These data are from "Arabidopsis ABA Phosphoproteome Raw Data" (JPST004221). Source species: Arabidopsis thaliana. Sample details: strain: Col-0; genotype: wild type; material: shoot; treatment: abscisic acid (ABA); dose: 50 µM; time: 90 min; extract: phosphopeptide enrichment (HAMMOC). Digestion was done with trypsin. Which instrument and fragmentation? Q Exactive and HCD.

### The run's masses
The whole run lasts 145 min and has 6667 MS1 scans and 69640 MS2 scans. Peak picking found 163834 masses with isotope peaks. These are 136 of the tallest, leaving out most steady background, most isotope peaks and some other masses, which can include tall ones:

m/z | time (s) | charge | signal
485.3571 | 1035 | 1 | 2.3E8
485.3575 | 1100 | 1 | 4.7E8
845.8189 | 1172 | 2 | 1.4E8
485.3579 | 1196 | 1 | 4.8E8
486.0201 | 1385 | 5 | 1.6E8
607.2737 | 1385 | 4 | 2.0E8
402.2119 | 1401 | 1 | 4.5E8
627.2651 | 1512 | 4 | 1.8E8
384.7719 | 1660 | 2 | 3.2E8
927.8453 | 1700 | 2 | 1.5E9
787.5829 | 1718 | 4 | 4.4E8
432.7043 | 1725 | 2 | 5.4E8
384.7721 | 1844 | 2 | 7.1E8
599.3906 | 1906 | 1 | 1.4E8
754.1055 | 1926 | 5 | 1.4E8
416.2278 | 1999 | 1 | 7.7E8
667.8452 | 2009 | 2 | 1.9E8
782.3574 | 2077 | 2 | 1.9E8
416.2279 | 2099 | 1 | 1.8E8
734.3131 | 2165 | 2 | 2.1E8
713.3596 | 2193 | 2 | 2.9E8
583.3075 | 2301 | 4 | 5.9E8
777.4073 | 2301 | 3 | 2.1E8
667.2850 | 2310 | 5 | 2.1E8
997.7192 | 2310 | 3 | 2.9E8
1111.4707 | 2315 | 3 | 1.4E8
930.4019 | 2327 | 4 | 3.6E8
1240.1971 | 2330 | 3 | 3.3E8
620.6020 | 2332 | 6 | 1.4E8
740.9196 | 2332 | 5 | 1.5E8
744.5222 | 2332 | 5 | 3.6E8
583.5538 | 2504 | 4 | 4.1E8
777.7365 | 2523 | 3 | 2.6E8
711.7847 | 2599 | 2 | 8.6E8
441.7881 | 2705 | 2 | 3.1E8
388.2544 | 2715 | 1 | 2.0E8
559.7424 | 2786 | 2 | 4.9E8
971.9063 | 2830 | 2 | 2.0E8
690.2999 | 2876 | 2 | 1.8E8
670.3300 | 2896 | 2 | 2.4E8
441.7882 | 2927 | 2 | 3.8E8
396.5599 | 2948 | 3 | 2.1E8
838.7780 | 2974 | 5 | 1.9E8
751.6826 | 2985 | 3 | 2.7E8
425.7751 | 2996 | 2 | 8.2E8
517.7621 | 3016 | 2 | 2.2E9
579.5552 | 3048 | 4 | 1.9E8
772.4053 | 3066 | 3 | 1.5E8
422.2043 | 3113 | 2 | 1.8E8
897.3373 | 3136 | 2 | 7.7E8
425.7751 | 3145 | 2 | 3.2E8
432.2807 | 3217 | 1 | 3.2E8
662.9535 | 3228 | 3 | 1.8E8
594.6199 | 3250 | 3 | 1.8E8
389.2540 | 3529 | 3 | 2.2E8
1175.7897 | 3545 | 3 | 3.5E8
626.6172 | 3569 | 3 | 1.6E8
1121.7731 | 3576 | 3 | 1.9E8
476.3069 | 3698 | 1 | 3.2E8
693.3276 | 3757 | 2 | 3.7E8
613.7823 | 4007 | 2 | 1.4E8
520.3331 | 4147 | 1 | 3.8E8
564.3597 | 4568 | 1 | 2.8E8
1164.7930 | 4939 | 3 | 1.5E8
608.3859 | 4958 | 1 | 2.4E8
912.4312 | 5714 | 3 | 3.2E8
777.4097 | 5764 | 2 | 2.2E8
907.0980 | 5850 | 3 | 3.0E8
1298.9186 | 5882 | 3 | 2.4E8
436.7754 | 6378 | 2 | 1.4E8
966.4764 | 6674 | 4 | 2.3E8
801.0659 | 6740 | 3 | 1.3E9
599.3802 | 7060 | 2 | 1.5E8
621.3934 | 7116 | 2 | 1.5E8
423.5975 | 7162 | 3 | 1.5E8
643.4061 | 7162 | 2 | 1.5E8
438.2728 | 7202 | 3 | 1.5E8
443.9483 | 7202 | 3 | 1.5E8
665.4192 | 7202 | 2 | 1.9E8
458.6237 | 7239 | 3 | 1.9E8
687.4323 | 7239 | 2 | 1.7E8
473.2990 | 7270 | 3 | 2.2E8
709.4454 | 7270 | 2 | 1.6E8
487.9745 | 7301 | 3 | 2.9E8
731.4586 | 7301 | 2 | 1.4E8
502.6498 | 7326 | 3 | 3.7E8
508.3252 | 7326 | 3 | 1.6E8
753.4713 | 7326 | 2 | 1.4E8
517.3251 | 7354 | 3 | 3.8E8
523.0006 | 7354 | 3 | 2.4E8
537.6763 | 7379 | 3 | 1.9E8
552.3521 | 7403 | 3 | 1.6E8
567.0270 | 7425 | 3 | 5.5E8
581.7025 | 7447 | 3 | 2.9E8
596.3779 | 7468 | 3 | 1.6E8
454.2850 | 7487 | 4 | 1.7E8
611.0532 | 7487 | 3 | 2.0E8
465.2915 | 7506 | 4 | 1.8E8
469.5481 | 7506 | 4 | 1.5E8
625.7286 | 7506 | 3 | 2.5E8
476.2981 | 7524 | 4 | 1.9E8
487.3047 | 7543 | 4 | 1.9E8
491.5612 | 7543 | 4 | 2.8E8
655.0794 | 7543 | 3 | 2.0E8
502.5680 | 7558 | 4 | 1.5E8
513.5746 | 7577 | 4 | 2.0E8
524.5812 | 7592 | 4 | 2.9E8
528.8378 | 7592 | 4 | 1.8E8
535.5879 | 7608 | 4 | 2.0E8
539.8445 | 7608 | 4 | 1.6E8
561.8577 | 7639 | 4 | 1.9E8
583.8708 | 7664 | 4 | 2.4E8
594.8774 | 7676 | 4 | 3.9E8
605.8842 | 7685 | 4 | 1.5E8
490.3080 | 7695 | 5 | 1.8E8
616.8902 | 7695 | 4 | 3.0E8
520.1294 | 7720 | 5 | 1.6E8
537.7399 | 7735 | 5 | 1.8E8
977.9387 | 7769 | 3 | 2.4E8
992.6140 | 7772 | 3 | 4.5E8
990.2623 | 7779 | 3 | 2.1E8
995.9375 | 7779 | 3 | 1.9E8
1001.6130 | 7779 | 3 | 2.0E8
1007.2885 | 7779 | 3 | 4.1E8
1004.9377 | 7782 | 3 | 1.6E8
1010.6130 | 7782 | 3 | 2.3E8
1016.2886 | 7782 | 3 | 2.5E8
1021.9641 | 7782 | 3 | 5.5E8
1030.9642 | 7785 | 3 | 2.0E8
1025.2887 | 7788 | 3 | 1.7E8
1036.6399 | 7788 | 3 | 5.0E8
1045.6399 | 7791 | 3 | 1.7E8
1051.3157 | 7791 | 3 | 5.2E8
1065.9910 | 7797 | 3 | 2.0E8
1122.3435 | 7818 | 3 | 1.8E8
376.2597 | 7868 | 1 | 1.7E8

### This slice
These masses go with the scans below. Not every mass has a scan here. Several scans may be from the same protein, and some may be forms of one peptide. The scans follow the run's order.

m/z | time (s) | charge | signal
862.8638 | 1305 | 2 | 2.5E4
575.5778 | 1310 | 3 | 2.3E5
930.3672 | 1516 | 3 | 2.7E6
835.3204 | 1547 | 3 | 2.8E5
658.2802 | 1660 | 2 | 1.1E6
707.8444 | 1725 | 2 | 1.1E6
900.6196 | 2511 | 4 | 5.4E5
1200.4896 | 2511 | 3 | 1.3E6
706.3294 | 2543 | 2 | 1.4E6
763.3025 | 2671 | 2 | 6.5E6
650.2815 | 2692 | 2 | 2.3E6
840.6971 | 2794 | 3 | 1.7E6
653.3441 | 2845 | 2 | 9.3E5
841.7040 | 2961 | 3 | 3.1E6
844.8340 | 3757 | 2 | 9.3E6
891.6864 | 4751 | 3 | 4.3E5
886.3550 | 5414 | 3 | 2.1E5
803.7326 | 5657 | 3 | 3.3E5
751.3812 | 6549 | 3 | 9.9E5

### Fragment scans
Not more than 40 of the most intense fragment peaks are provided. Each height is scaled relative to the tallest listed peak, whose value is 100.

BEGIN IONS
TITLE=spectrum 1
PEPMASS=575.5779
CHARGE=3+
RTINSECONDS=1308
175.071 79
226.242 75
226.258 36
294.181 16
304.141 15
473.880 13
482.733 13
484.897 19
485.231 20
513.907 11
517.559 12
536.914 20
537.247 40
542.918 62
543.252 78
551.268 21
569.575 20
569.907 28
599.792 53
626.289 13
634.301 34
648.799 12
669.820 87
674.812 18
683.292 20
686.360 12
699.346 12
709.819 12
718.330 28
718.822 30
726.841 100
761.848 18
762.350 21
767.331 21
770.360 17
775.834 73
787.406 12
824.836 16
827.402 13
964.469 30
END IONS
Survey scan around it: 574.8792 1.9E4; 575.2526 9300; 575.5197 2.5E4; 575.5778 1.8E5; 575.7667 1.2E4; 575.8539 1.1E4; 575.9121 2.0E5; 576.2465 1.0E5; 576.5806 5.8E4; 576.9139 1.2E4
Suggested sequence: SSNAS[Phospho]PHHQYNQFK, almost certain
Source protein: BEL1-like homeodomain protein 2 (BLH2, Q9SW80)
What each peak is: 175.071 b2+ | 294.181 y2+ | 482.733 y7++ | 517.559 y12+++ | 542.918 parent-H3PO4+++ | 543.252 parent-H3PO4+++ 13C | 551.268 y8++ | 569.575 parent-H2O+++ | 569.907 parent-NH3+++ | 599.792 y9++ | 634.301 y10-H3PO4++ | 669.820 y11-H3PO4++ | 683.292 y10++ | 699.346 y5+ | 718.822 y11++ | 726.841 y12-H3PO4++ | 767.331 y12-NH3++ | 770.360 y13-H3PO4++ | 775.834 y12++ | 827.402 y6+ | 964.469 y7+

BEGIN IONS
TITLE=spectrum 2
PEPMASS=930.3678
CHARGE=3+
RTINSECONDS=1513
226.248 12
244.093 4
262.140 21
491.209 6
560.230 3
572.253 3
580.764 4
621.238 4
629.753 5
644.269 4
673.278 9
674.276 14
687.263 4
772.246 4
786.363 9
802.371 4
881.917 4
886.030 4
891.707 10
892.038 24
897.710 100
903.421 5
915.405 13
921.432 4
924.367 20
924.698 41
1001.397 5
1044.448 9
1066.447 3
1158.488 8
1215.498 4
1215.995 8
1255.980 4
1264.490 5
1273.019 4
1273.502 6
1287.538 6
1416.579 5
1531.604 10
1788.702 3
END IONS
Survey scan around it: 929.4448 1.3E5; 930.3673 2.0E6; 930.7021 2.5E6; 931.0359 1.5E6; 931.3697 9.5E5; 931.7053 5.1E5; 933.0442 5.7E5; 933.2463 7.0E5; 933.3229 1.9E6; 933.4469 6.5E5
Suggested sequence: EREEELEENEEDQETKNS[Phospho]NDDK, almost certain
Source protein: BEL1-like homeodomain protein 2 (BLH2, Q9SW80)
What each peak is: 244.093 int. EN | 262.140 y2+ | 491.209 y4+ | 560.230 y5-H3PO4+ | 580.764 y10-H3PO4++ | 621.238 y10-NH3++ | 629.753 y10++ | 644.269 b10++ | 673.278 b5+ | 674.276 y6-H3PO4+ | 687.263 y11++ | 772.246 y6+ | 786.363 b6+ | 802.371 y7-H3PO4+ | 897.710 parent-H3PO4+++ | 903.421 y8-H3PO4+ | 915.405 b7+ | 924.367 parent-H2O+++ | 924.698 parent-NH3+++ | 1001.397 y8+ | 1044.448 b8+ | 1066.447 b17++ | 1158.488 b9+ | 1215.498 b20-H3PO4++ | 1215.995 b20-H3PO4++ 13C | 1255.980 b20-NH3++ | 1264.490 b20++ | 1287.538 b10+ | 1416.579 b11+ | 1531.604 b12+ | 1788.702 b14+

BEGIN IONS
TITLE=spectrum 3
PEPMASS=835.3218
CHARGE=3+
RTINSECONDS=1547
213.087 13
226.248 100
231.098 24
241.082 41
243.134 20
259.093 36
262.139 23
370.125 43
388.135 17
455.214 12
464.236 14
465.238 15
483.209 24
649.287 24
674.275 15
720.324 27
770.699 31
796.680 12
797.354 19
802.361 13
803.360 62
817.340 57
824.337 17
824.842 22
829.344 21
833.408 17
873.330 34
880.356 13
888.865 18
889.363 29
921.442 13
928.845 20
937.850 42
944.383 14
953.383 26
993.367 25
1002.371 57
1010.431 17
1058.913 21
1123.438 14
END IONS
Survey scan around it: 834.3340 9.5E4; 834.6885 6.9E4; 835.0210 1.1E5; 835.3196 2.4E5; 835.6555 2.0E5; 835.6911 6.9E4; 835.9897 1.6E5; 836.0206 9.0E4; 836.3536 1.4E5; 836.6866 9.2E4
Suggested sequence: EEELEENEEDQETKNS[Phospho]NDDK, almost certain
Source protein: BEL1-like homeodomain protein 2 (BLH2, Q9SW80)
What each peak is: 231.098 a2+ | 241.082 b2-H2O+ | 243.134 int. EL | 259.093 b2+ | 262.139 y2+ | 370.125 b3-H2O+ | 388.135 b3+ | 483.209 b4-H2O+ | 674.275 y6-H3PO4+ | 802.361 y7-H3PO4+ | 824.337 y14-H3PO4++ | 824.842 y14-H3PO4++ 13C | 888.865 y15-H3PO4++ | 889.363 y15-H3PO4++ 13C | 928.845 y15-H2O++ | 937.850 y15++ | 953.383 y16-H3PO4++ | 993.367 y16-H2O++ | 1058.913 y17++ | 1123.438 y18++

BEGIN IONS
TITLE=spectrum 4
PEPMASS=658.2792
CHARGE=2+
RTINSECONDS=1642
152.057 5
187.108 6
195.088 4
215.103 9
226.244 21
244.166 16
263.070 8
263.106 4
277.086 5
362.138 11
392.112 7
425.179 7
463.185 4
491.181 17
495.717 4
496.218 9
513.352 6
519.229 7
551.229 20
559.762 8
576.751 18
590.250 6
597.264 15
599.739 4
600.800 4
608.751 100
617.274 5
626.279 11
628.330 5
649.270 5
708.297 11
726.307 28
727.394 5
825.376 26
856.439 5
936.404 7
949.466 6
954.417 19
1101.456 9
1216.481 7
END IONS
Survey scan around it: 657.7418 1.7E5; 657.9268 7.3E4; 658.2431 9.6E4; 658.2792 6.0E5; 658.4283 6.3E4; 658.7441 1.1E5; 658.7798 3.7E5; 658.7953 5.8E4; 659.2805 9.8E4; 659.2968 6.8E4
Suggested sequence: VDM[Oxidation]EVETAT[Phospho]PK, almost certain
Source protein: Protein EMBRYO DEFECTIVE 514 (EMB514, Q8L557)
What each peak is: 187.108 a2+ | 215.103 b2+ | 244.166 y2+ | 263.070 int. DM[Oxidation] | 277.086 int. M[Oxidation]E | 362.138 b3+ | 392.112 int. DM[Oxidation]E | 425.179 y3+ | 463.185 a4+ | 491.181 b4+ | 496.218 y4+ | 519.229 y9-CH4SO++ | 551.229 y9++ | 590.250 b5+ | 597.264 y5+ | 599.739 y10-H2O++ | 626.279 parent-CH4SO++ | 628.330 y6-H3PO4+ | 649.270 parent-H2O++ | 708.297 y6-H2O+ | 726.307 y6+ | 727.394 y7-H3PO4+ | 825.376 y7+ | 856.439 y8-H3PO4+ | 936.404 y8-H2O+ | 954.417 y8+ | 1101.456 y9+ | 1216.481 y10+

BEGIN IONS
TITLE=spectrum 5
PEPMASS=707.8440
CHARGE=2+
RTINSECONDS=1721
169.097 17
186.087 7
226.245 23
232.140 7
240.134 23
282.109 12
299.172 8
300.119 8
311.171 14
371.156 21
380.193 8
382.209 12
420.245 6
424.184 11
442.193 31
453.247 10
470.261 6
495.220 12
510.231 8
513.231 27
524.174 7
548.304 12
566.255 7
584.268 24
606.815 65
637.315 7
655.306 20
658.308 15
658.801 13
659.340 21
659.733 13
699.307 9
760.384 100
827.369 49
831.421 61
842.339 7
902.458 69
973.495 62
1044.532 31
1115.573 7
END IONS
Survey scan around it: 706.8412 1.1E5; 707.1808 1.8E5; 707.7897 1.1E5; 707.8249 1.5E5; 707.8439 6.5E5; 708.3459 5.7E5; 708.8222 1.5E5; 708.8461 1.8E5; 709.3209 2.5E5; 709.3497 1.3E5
Suggested sequence: unidentified

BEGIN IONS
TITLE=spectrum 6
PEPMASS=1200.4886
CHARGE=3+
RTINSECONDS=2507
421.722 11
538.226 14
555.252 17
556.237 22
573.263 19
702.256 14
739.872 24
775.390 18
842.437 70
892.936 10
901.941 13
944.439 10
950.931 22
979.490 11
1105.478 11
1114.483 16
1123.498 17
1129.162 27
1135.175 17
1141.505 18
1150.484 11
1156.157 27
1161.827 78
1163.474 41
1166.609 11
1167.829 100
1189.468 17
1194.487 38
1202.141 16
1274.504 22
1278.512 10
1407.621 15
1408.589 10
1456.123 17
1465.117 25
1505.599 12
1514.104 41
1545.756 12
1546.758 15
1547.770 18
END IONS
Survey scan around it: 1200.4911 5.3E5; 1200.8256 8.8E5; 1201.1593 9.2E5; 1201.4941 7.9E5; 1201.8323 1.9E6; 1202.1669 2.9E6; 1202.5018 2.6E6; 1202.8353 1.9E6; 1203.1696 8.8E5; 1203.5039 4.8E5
Suggested sequence: LGNSSNPNTC[Carbamidomethyl]GGDGGGSS[Phospho]PSS[Phospho]AGANKEHPPLSASDR, less likely; else LGNSSNPNTC[Carbamidomethyl]GGDGGGSS[Phospho]PS[Phospho]SAGANKEHPPLSASDR, less likely
These differ only in where the modification sits.
Source protein: BEL1-like homeodomain protein 2 (BLH2, Q9SW80), if the peptide is right
What each peak is for the first candidate: 421.722 y8++ | 555.252 b6-H2O+ | 556.237 b6-NH3+ | 573.263 b6+ | 739.872 y14++ | 775.390 y15++ | 842.437 y8+ | 901.941 y18-H3PO4++ | 950.931 y18++ | 979.490 y9+ | 1114.483 y23-H3PO4++ | 1163.474 y23++ | 1167.829 parent-H3PO4+++ | 1194.487 parent-H2O+++ | 1274.504 b13+ | 1465.117 y30-H3PO4++ | 1505.599 y30-NH3++ | 1514.104 y30++

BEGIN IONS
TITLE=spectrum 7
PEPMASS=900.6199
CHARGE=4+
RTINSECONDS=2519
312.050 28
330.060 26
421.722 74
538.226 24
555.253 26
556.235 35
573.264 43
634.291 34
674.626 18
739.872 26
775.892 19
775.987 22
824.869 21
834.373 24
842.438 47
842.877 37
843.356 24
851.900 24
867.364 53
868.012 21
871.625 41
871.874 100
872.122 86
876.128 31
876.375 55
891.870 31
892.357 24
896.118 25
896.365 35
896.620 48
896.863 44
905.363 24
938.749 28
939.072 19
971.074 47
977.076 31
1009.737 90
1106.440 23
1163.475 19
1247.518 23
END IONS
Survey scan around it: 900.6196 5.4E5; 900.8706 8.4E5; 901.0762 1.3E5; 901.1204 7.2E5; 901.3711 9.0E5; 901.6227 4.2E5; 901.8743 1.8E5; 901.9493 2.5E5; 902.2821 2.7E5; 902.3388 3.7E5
Suggested sequence: LGNSSNPNTC[Carbamidomethyl]GGDGGGSS[Phospho]PS[Phospho]SAGANKEHPPLSASDR, less likely; else LGNSSNPNTC[Carbamidomethyl]GGDGGGS[Phospho]S[Phospho]PSSAGANKEHPPLSASDR, less likely; else LGNSSNPNTC[Carbamidomethyl]GGDGGGSS[Phospho]PSS[Phospho]AGANKEHPPLSASDR, less likely
These differ only in where the modification sits.
Source protein: BEL1-like homeodomain protein 2 (BLH2, Q9SW80), if the peptide is right
What each peak is for the first candidate: 421.722 y8++ | 555.253 b6-H2O+ | 556.235 b6-NH3+ | 573.264 b6+ | 634.291 y18+++ | 739.872 y14++ | 775.987 y23+++ | 842.438 y8+ | 876.128 parent-H3PO4++++ | 876.375 parent-H3PO4++++ 13C | 896.118 parent-H2O++++ | 896.365 parent-NH3++++ | 896.620 parent-NH3++++ 13C | 896.863 parent-NH3++++ 13C2 | 1009.737 y30+++ | 1163.475 y23++

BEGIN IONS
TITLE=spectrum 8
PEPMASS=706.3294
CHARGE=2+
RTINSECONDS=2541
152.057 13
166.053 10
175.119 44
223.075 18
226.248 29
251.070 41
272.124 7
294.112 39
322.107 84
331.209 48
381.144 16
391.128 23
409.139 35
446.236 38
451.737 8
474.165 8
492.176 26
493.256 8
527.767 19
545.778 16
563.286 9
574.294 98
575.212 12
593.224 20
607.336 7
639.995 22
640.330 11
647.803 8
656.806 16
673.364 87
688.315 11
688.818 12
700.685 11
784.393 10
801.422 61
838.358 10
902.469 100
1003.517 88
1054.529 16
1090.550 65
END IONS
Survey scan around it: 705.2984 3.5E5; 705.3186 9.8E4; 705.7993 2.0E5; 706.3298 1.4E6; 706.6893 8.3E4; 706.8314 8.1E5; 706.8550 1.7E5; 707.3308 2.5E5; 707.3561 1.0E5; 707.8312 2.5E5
Suggested sequence: C[Trioxidation]VASTTQVQDGVR, highly likely
Source protein: Phosphoserine aminotransferase 1, chloroplastic (PSAT1, Q96255)
What each peak is: 175.119 y1+ | 223.075 a2+ | 251.070 b2+ | 272.124 int. DGV | 294.112 a3+ | 322.107 b3+ | 331.209 y3+ | 381.144 a4+ | 391.128 b4-H2O+ | 409.139 b4+ | 446.236 y4+ | 451.737 y8++ | 492.176 b5-H2O+ | 493.256 y9-H2O++ | 545.778 y10++ | 574.294 y5+ | 593.224 b6-H2O+ | 673.364 y6+ | 784.393 y7-NH3+ | 801.422 y7+ | 838.358 b8+ | 902.469 y8+ | 1003.517 y9+ | 1090.550 y10+

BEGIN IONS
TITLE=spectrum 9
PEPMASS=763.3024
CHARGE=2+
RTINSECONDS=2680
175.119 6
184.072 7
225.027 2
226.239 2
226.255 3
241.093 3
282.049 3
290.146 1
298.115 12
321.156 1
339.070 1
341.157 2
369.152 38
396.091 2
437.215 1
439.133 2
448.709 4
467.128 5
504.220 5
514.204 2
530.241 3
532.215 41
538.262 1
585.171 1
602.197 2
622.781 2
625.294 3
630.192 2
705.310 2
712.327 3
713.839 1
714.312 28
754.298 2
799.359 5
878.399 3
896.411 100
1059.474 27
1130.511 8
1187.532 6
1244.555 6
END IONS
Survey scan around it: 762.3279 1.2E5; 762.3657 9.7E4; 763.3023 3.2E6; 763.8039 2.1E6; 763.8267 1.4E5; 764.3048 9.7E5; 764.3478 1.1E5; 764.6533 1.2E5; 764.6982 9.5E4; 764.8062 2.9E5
Suggested sequence: S[Phospho]GGGGAYPSSSTFDR, almost certain
Source protein: Glycine-rich RNA-binding protein RZ1C (RZ1C, Q8RWN5)
What each peak is: 175.119 y1+ | 184.072 b3-H3PO4+ | 225.027 b2+ | 241.093 b4-H3PO4+ | 282.049 b3+ | 290.146 y2+ | 298.115 b5-H3PO4+ | 339.070 b4+ | 369.152 b6-H3PO4+ | 396.091 b5+ | 437.215 y3+ | 439.133 a6+ | 448.709 y8++ | 467.128 b6+ | 530.241 y9++ | 532.215 b7-H3PO4+ | 538.262 y4+ | 602.197 a7+ | 622.781 y12++ | 625.294 y5+ | 630.192 b7+ | 712.327 y6+ | 714.312 parent-H3PO4++ | 754.298 parent-H2O++ | 799.359 y7+ | 878.399 y8-H2O+ | 896.411 y8+ | 1059.474 y9+ | 1130.511 y10+ | 1187.532 y11+ | 1244.555 y12+

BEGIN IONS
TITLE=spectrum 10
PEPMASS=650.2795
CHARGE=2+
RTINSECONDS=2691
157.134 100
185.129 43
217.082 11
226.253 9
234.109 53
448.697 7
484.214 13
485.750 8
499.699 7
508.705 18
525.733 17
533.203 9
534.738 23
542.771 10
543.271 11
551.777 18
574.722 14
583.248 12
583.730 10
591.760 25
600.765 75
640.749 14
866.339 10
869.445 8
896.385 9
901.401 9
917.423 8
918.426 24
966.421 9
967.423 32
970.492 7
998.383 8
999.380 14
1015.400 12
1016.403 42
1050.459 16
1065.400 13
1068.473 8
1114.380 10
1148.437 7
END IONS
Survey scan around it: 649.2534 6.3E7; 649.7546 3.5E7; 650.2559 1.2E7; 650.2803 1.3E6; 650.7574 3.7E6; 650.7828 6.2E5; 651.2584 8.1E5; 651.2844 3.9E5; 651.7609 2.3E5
Suggested sequence: VDMEVETAT[Phospho]PK, about even; else VDMEVET[Phospho]ATPK, less likely
These differ only in where the modification sits.
Source protein: Protein EMBRYO DEFECTIVE 514 (EMB514, Q8L557), if the peptide is right
What each peak is for the first candidate: no ion series assigned

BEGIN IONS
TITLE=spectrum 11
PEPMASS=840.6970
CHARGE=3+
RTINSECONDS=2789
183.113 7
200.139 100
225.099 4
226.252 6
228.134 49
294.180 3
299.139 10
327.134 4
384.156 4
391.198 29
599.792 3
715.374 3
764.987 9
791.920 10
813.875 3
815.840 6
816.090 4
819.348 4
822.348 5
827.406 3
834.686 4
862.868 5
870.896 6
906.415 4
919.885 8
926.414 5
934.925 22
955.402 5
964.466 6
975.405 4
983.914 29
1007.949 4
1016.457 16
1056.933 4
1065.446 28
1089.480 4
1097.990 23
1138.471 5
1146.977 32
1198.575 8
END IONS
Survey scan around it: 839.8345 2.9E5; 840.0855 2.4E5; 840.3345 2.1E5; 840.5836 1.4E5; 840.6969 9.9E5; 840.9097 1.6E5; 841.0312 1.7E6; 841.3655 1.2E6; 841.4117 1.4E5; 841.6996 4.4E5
Compared with scan 1, the neutral mass is about 795.36 Da heavier. Recurring here: that scan's y2+, y6+, y7+ and y9++.
Suggested sequence: NIYYGANSSNAS[Phospho]PHHQYNQFK, more likely than not; else NIYYGANSS[Phospho]NASPHHQYNQFK, less likely
These differ only in where the modification sits.
Source protein: BEL1-like homeodomain protein 2 (BLH2, Q9SW80)
What each peak is for the first candidate: 200.139 a2+ | 228.134 b2+ | 294.180 y2+ | 299.139 int. YY-CO | 327.134 int. YY | 384.156 int. YYG | 391.198 b3+ | 599.792 y9++ | 764.987 y19+++ | 813.875 y14-H3PO4++ | 819.348 y13++ | 827.406 y6+ | 834.686 parent-H2O+++ | 862.868 y14++ | 870.896 y15-H3PO4++ | 906.415 y16-H3PO4++ | 919.885 y15++ | 934.925 y17-H3PO4++ | 955.402 y16++ | 964.466 y7+ | 975.405 y17-NH3++ | 983.914 y17++ | 1016.457 y18-H3PO4++ | 1056.933 y18-NH3++ | 1065.446 y18++ | 1097.990 y19-H3PO4++ | 1138.471 b11-NH3+ | 1146.977 y19++ | 1198.575 y9+

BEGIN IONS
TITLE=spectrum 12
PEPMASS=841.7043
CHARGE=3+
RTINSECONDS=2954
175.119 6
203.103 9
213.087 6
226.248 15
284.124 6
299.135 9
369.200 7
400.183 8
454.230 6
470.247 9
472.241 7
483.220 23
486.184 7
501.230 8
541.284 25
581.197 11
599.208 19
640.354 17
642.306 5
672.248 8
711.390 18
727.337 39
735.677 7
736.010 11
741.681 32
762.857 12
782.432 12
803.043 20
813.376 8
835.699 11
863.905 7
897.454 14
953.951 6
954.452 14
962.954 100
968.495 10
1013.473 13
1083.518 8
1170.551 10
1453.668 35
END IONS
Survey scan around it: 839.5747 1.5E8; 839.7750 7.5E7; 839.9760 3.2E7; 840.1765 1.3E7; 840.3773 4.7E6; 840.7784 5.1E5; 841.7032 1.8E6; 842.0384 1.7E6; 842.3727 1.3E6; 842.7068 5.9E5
Suggested sequence: TTS[Phospho]QTPTTTAPDASDADAAVATGHR, highly likely
Source protein: BEL1-like homeodomain protein 2 (BLH2, Q9SW80)
What each peak is: 175.119 y1+ | 203.103 b2+ | 213.087 int. PD | 284.124 int. APD | 369.200 y3+ | 400.183 b4-H3PO4+ | 470.247 y4+ | 472.241 int. PTTTA | 486.184 int. PDASD | 501.230 b5-H3PO4+ | 541.284 y5+ | 581.197 b5-H2O+ | 599.208 b5+ | 640.354 y6+ | 711.390 y7+ | 727.337 y15++ | 762.857 y16++ | 782.432 y8+ | 813.376 y17++ | 835.699 parent-H2O+++ | 863.905 y18++ | 897.454 y9+ | 953.951 y20-H2O++ | 962.954 y20++ | 968.495 y10+ | 1013.473 y21++ | 1083.518 y11+ | 1170.551 y12+ | 1453.668 y15+

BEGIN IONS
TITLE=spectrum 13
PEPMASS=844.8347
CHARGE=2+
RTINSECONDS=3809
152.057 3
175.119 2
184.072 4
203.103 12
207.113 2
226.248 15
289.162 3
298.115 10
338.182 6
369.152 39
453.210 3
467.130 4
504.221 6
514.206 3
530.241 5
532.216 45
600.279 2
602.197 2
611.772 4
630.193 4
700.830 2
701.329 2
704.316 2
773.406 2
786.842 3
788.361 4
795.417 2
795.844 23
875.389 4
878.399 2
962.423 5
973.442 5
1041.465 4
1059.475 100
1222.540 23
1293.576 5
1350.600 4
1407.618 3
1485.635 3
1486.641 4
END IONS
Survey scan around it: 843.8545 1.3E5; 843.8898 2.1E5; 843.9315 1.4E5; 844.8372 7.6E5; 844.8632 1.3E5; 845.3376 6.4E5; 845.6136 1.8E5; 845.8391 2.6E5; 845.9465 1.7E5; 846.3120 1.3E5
Against scan 9, the neutral mass is about 163.06 Da heavier. Shared peaks include scan 9's b6+ and b7+. Shifted by that mass: that scan's y1+ to 338.182 (y2+ here), y2+ to 453.210 (y3+ here), y3+ to 600.279 (y4+ here), y4+ to 701.329 (y5+ here), y5+ to 788.361 (y6+ here).
Suggested sequence: S[Phospho]GGGGAYPSSSTFDRY, almost certain
Source protein: Glycine-rich RNA-binding protein RZ1C (RZ1C, Q8RWN5)
What each peak is: 184.072 b3-H3PO4+ | 298.115 b5-H3PO4+ | 338.182 y2+ | 369.152 b6-H3PO4+ | 453.210 y3+ | 467.130 b6+ | 530.241 y9++ | 532.216 b7-H3PO4+ | 600.279 y4+ | 602.197 a7+ | 611.772 y10++ | 630.193 b7+ | 701.329 y5+ | 704.316 y13++ | 788.361 y6+ | 795.844 parent-H3PO4++ | 875.389 y7+ | 962.423 y8+ | 1041.465 y9-H2O+ | 1059.475 y9+ | 1222.540 y10+ | 1293.576 y11+ | 1350.600 y12+ | 1407.618 y13+

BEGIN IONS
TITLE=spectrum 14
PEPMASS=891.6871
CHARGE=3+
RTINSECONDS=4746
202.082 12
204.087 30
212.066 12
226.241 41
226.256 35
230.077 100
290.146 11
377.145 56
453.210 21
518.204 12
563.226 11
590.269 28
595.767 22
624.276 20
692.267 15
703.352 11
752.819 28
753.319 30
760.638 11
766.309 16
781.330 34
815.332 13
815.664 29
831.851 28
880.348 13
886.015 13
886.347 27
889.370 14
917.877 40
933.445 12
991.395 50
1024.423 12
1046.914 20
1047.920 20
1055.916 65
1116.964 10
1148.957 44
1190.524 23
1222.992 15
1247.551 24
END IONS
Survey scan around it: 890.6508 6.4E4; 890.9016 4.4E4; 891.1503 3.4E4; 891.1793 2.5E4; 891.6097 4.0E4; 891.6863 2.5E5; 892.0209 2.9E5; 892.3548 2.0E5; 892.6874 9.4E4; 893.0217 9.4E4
Suggested sequence: DNFWEM[Oxidation]GDTGPC[Carbamidomethyl]GPC[Carbamidomethyl]TEIHYDR, almost certain
Source protein: Alanine--tRNA ligase (ALATS, P36428)
What each peak is: 202.082 a2+ | 212.066 b2-H2O+ | 230.077 b2+ | 290.146 y2+ | 377.145 b3+ | 453.210 y3+ | 563.226 b4+ | 590.269 y4+ | 595.767 y9++ | 624.276 y10++ | 692.267 b5+ | 703.352 y5+ | 752.819 y12++ | 753.319 y12++ 13C | 766.309 y19+++ | 781.330 y13++ | 815.332 y20+++ | 815.664 y20+++ 13C | 831.851 y14++ | 886.015 parent-NH3+++ | 886.347 parent-NH3+++ 13C | 889.370 y15++ | 917.877 y16++ | 933.445 y7+ | 991.395 y17++ | 1046.914 y18-H2O++ | 1055.916 y18++ | 1116.964 y19-CH4SO++ | 1148.957 y19++ | 1190.524 y9+ | 1247.551 y10+

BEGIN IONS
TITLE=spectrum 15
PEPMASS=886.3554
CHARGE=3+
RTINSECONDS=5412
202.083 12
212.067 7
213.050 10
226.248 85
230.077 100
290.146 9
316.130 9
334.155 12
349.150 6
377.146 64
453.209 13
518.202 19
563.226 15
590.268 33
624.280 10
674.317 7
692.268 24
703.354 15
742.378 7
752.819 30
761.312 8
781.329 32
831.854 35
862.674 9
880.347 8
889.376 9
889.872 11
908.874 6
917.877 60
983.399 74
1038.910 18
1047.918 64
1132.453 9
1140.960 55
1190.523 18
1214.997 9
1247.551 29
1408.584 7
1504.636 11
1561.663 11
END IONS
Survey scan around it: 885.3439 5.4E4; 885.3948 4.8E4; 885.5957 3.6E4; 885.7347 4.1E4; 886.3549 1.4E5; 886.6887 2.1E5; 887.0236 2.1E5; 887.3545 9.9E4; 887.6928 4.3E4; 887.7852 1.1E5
Compared with scan 14, the neutral mass is about 16.00 Da lighter. The peaks in common include scan 14's y5+, y9+, y10+, y10++, y12++, y13++, y14++ and y16++. Moved by the same mass, divided by the ion's charge: scan 14's y17++ to 983.399, y18++ to 1047.918, y19++ to 1140.960.
Suggested sequence: DNFWEMGDTGPC[Carbamidomethyl]GPC[Carbamidomethyl]TEIHYDR, almost certain
Source protein: Alanine--tRNA ligase (ALATS, P36428)
What each peak is: 202.083 a2+ | 212.067 b2-H2O+ | 213.050 b2-NH3+ | 230.077 b2+ | 290.146 y2+ | 316.130 int. WE | 334.155 int. FW | 349.150 a3+ | 377.146 b3+ | 453.209 y3+ | 563.226 b4+ | 590.268 y4+ | 624.280 y10++ | 692.268 b5+ | 703.354 y5+ | 752.819 y12++ | 781.329 y13++ | 831.854 y14++ | 908.874 y16-H2O++ | 917.877 y16++ | 983.399 y17++ | 1038.910 y18-H2O++ | 1047.918 y18++ | 1132.453 y19-NH3++ | 1140.960 y19++ | 1190.523 y9+ | 1247.551 y10+ | 1504.636 y12+ | 1561.663 y13+

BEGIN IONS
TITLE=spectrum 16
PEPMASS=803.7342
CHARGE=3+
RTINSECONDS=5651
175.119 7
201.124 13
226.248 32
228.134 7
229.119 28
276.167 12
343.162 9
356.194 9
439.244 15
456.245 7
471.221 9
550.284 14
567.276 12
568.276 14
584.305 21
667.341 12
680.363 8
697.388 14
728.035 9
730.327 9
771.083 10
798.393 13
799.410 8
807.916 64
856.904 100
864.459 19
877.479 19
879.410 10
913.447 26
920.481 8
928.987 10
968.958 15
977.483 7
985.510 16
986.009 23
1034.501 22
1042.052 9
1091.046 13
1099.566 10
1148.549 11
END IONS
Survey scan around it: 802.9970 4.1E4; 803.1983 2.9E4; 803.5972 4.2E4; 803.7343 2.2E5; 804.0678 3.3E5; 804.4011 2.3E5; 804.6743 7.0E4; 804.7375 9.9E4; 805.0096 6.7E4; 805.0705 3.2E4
Suggested sequence: IDLNQIPRPGSSSS[Phospho]PIVYETR, about even; else IDLNQIPRPGSSS[Phospho]SPIVYETR, less likely; else IDLNQIPRPGSS[Phospho]SSPIVYETR, less likely; else IDLNQIPRPGS[Phospho]SSSPIVYETR, less likely
These differ only in where the modification sits.
Source protein: Protein transport protein SEC24 B (SEC24B, Q9M291)
What each peak is for the first candidate: 175.119 y1+ | 201.124 a2+ | 228.134 int. LN | 229.119 b2+ | 276.167 y2+ | 343.162 int. DLN | 356.194 int. LNQ | 439.244 y7++ | 456.245 b4+ | 471.221 int. DLNQ | 567.276 b5-NH3+ | 568.276 y4+ | 584.305 b5+ | 667.341 y5+ | 680.363 b6-NH3+ | 697.388 b6+ | 730.327 y13++ | 807.916 y15-H3PO4++ | 856.904 y15++ | 864.459 y16-H3PO4++ | 877.479 y7+ | 913.447 y16++ | 968.958 y17-NH3++ | 977.483 y17++ | 985.510 y18-H3PO4++ | 986.009 y18-H3PO4++ 13C | 1034.501 y18++ | 1042.052 y19-H3PO4++ | 1091.046 y19++ | 1099.566 y20-H3PO4++ | 1148.549 y20++

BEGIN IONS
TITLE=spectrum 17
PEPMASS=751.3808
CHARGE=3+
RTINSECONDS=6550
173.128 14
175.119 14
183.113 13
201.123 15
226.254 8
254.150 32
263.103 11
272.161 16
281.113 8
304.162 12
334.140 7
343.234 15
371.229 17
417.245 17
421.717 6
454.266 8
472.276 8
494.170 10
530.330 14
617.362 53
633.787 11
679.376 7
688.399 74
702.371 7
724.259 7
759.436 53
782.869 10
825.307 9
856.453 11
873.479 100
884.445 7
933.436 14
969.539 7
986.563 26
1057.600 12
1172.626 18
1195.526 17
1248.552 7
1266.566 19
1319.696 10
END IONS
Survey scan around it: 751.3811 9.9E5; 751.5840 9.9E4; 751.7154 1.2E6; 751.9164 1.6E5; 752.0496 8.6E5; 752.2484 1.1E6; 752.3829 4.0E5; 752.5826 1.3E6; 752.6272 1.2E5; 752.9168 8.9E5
Suggested sequence: VTAVTTEC[Carbamidomethyl]AFDALNAASLLER, almost certain
Source protein: Alanine--tRNA ligase (ALATS, P36428)
What each peak is: 173.128 a2+ | 175.119 y1+ | 183.113 b2-H2O+ | 201.123 b2+ | 254.150 b3-H2O+ | 263.103 int. FD | 272.161 b3+ | 304.162 y2+ | 334.140 int. AFD | 343.234 a4+ | 371.229 b4+ | 417.245 y3+ | 454.266 b5-H2O+ | 472.276 b5+ | 494.170 int. C[Carbamidomethyl]AFD | 530.330 y4+ | 617.362 y5+ | 688.399 y6+ | 702.371 b7+ | 759.436 y7+ | 856.453 y8-NH3+ | 873.479 y8+ | 933.436 b9+ | 969.539 y9-NH3+ | 986.563 y9+ | 1057.600 y10+ | 1172.626 y11+ | 1195.526 b11+ | 1248.552 b12-H2O+ | 1266.566 b12+ | 1319.696 y12+

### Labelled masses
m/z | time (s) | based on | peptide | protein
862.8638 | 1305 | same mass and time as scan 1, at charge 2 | SSNAS[Phospho]PHHQYNQFK | BLH2
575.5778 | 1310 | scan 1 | SSNAS[Phospho]PHHQYNQFK | BLH2
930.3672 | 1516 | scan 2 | EREEELEENEEDQETKNS[Phospho]NDDK | BLH2
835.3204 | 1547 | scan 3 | EEELEENEEDQETKNS[Phospho]NDDK | BLH2
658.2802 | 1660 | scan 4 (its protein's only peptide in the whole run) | VDM[Oxidation]EVETAT[Phospho]PK | EMB514 (rests on one peptide)
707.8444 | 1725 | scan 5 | unknown | -
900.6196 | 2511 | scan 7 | LGNSSNPNTC[Carbamidomethyl]GGDGGGSS[Phospho]PS[Phospho]SAGANKEHPPLSASDR (only a guess) | BLH2, if the peptide is right
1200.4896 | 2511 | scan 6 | LGNSSNPNTC[Carbamidomethyl]GGDGGGSS[Phospho]PSS[Phospho]AGANKEHPPLSASDR (only a guess) | BLH2, if the peptide is right
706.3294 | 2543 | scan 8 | C[Trioxidation]VASTTQVQDGVR | PSAT1
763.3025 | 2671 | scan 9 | S[Phospho]GGGGAYPSSSTFDR | RZ1C
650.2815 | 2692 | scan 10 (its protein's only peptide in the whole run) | VDMEVETAT[Phospho]PK (only a guess) | EMB514, if the peptide is right (rests on one peptide)
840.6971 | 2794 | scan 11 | NIYYGANSSNAS[Phospho]PHHQYNQFK (site uncertain) | BLH2
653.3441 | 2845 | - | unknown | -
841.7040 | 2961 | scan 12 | TTS[Phospho]QTPTTTAPDASDADAAVATGHR | BLH2
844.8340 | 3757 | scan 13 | S[Phospho]GGGGAYPSSSTFDRY | RZ1C
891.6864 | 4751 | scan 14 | DNFWEM[Oxidation]GDTGPC[Carbamidomethyl]GPC[Carbamidomethyl]TEIHYDR | ALATS
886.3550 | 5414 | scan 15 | DNFWEMGDTGPC[Carbamidomethyl]GPC[Carbamidomethyl]TEIHYDR | ALATS
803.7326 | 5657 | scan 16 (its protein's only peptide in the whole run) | IDLNQIPRPGSSSS[Phospho]PIVYETR (site uncertain) | SEC24B (rests on one peptide)
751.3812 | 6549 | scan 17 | VTAVTTEC[Carbamidomethyl]AFDALNAASLLER | ALATS

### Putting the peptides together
- Scans 1, 2, 3, 11 and 12: 5 peptides of BEL1-like homeodomain protein 2 (BLH2, Q9SW80). These scans cover residues 259-279, 573-594 and 610-634 of its 739 residues. Scans 6 and 7 may belong here too.
- Scans 9 and 13: 2 peptides of Glycine-rich RNA-binding protein RZ1C (RZ1C, Q8RWN5). These scans cover residues 295-310 of its 310 residues.
- Scans 14, 15 and 17: 2 peptides of Alanine--tRNA ligase (ALATS, P36428). These scans cover residues 226-247 and 794-814 of its 1003 residues.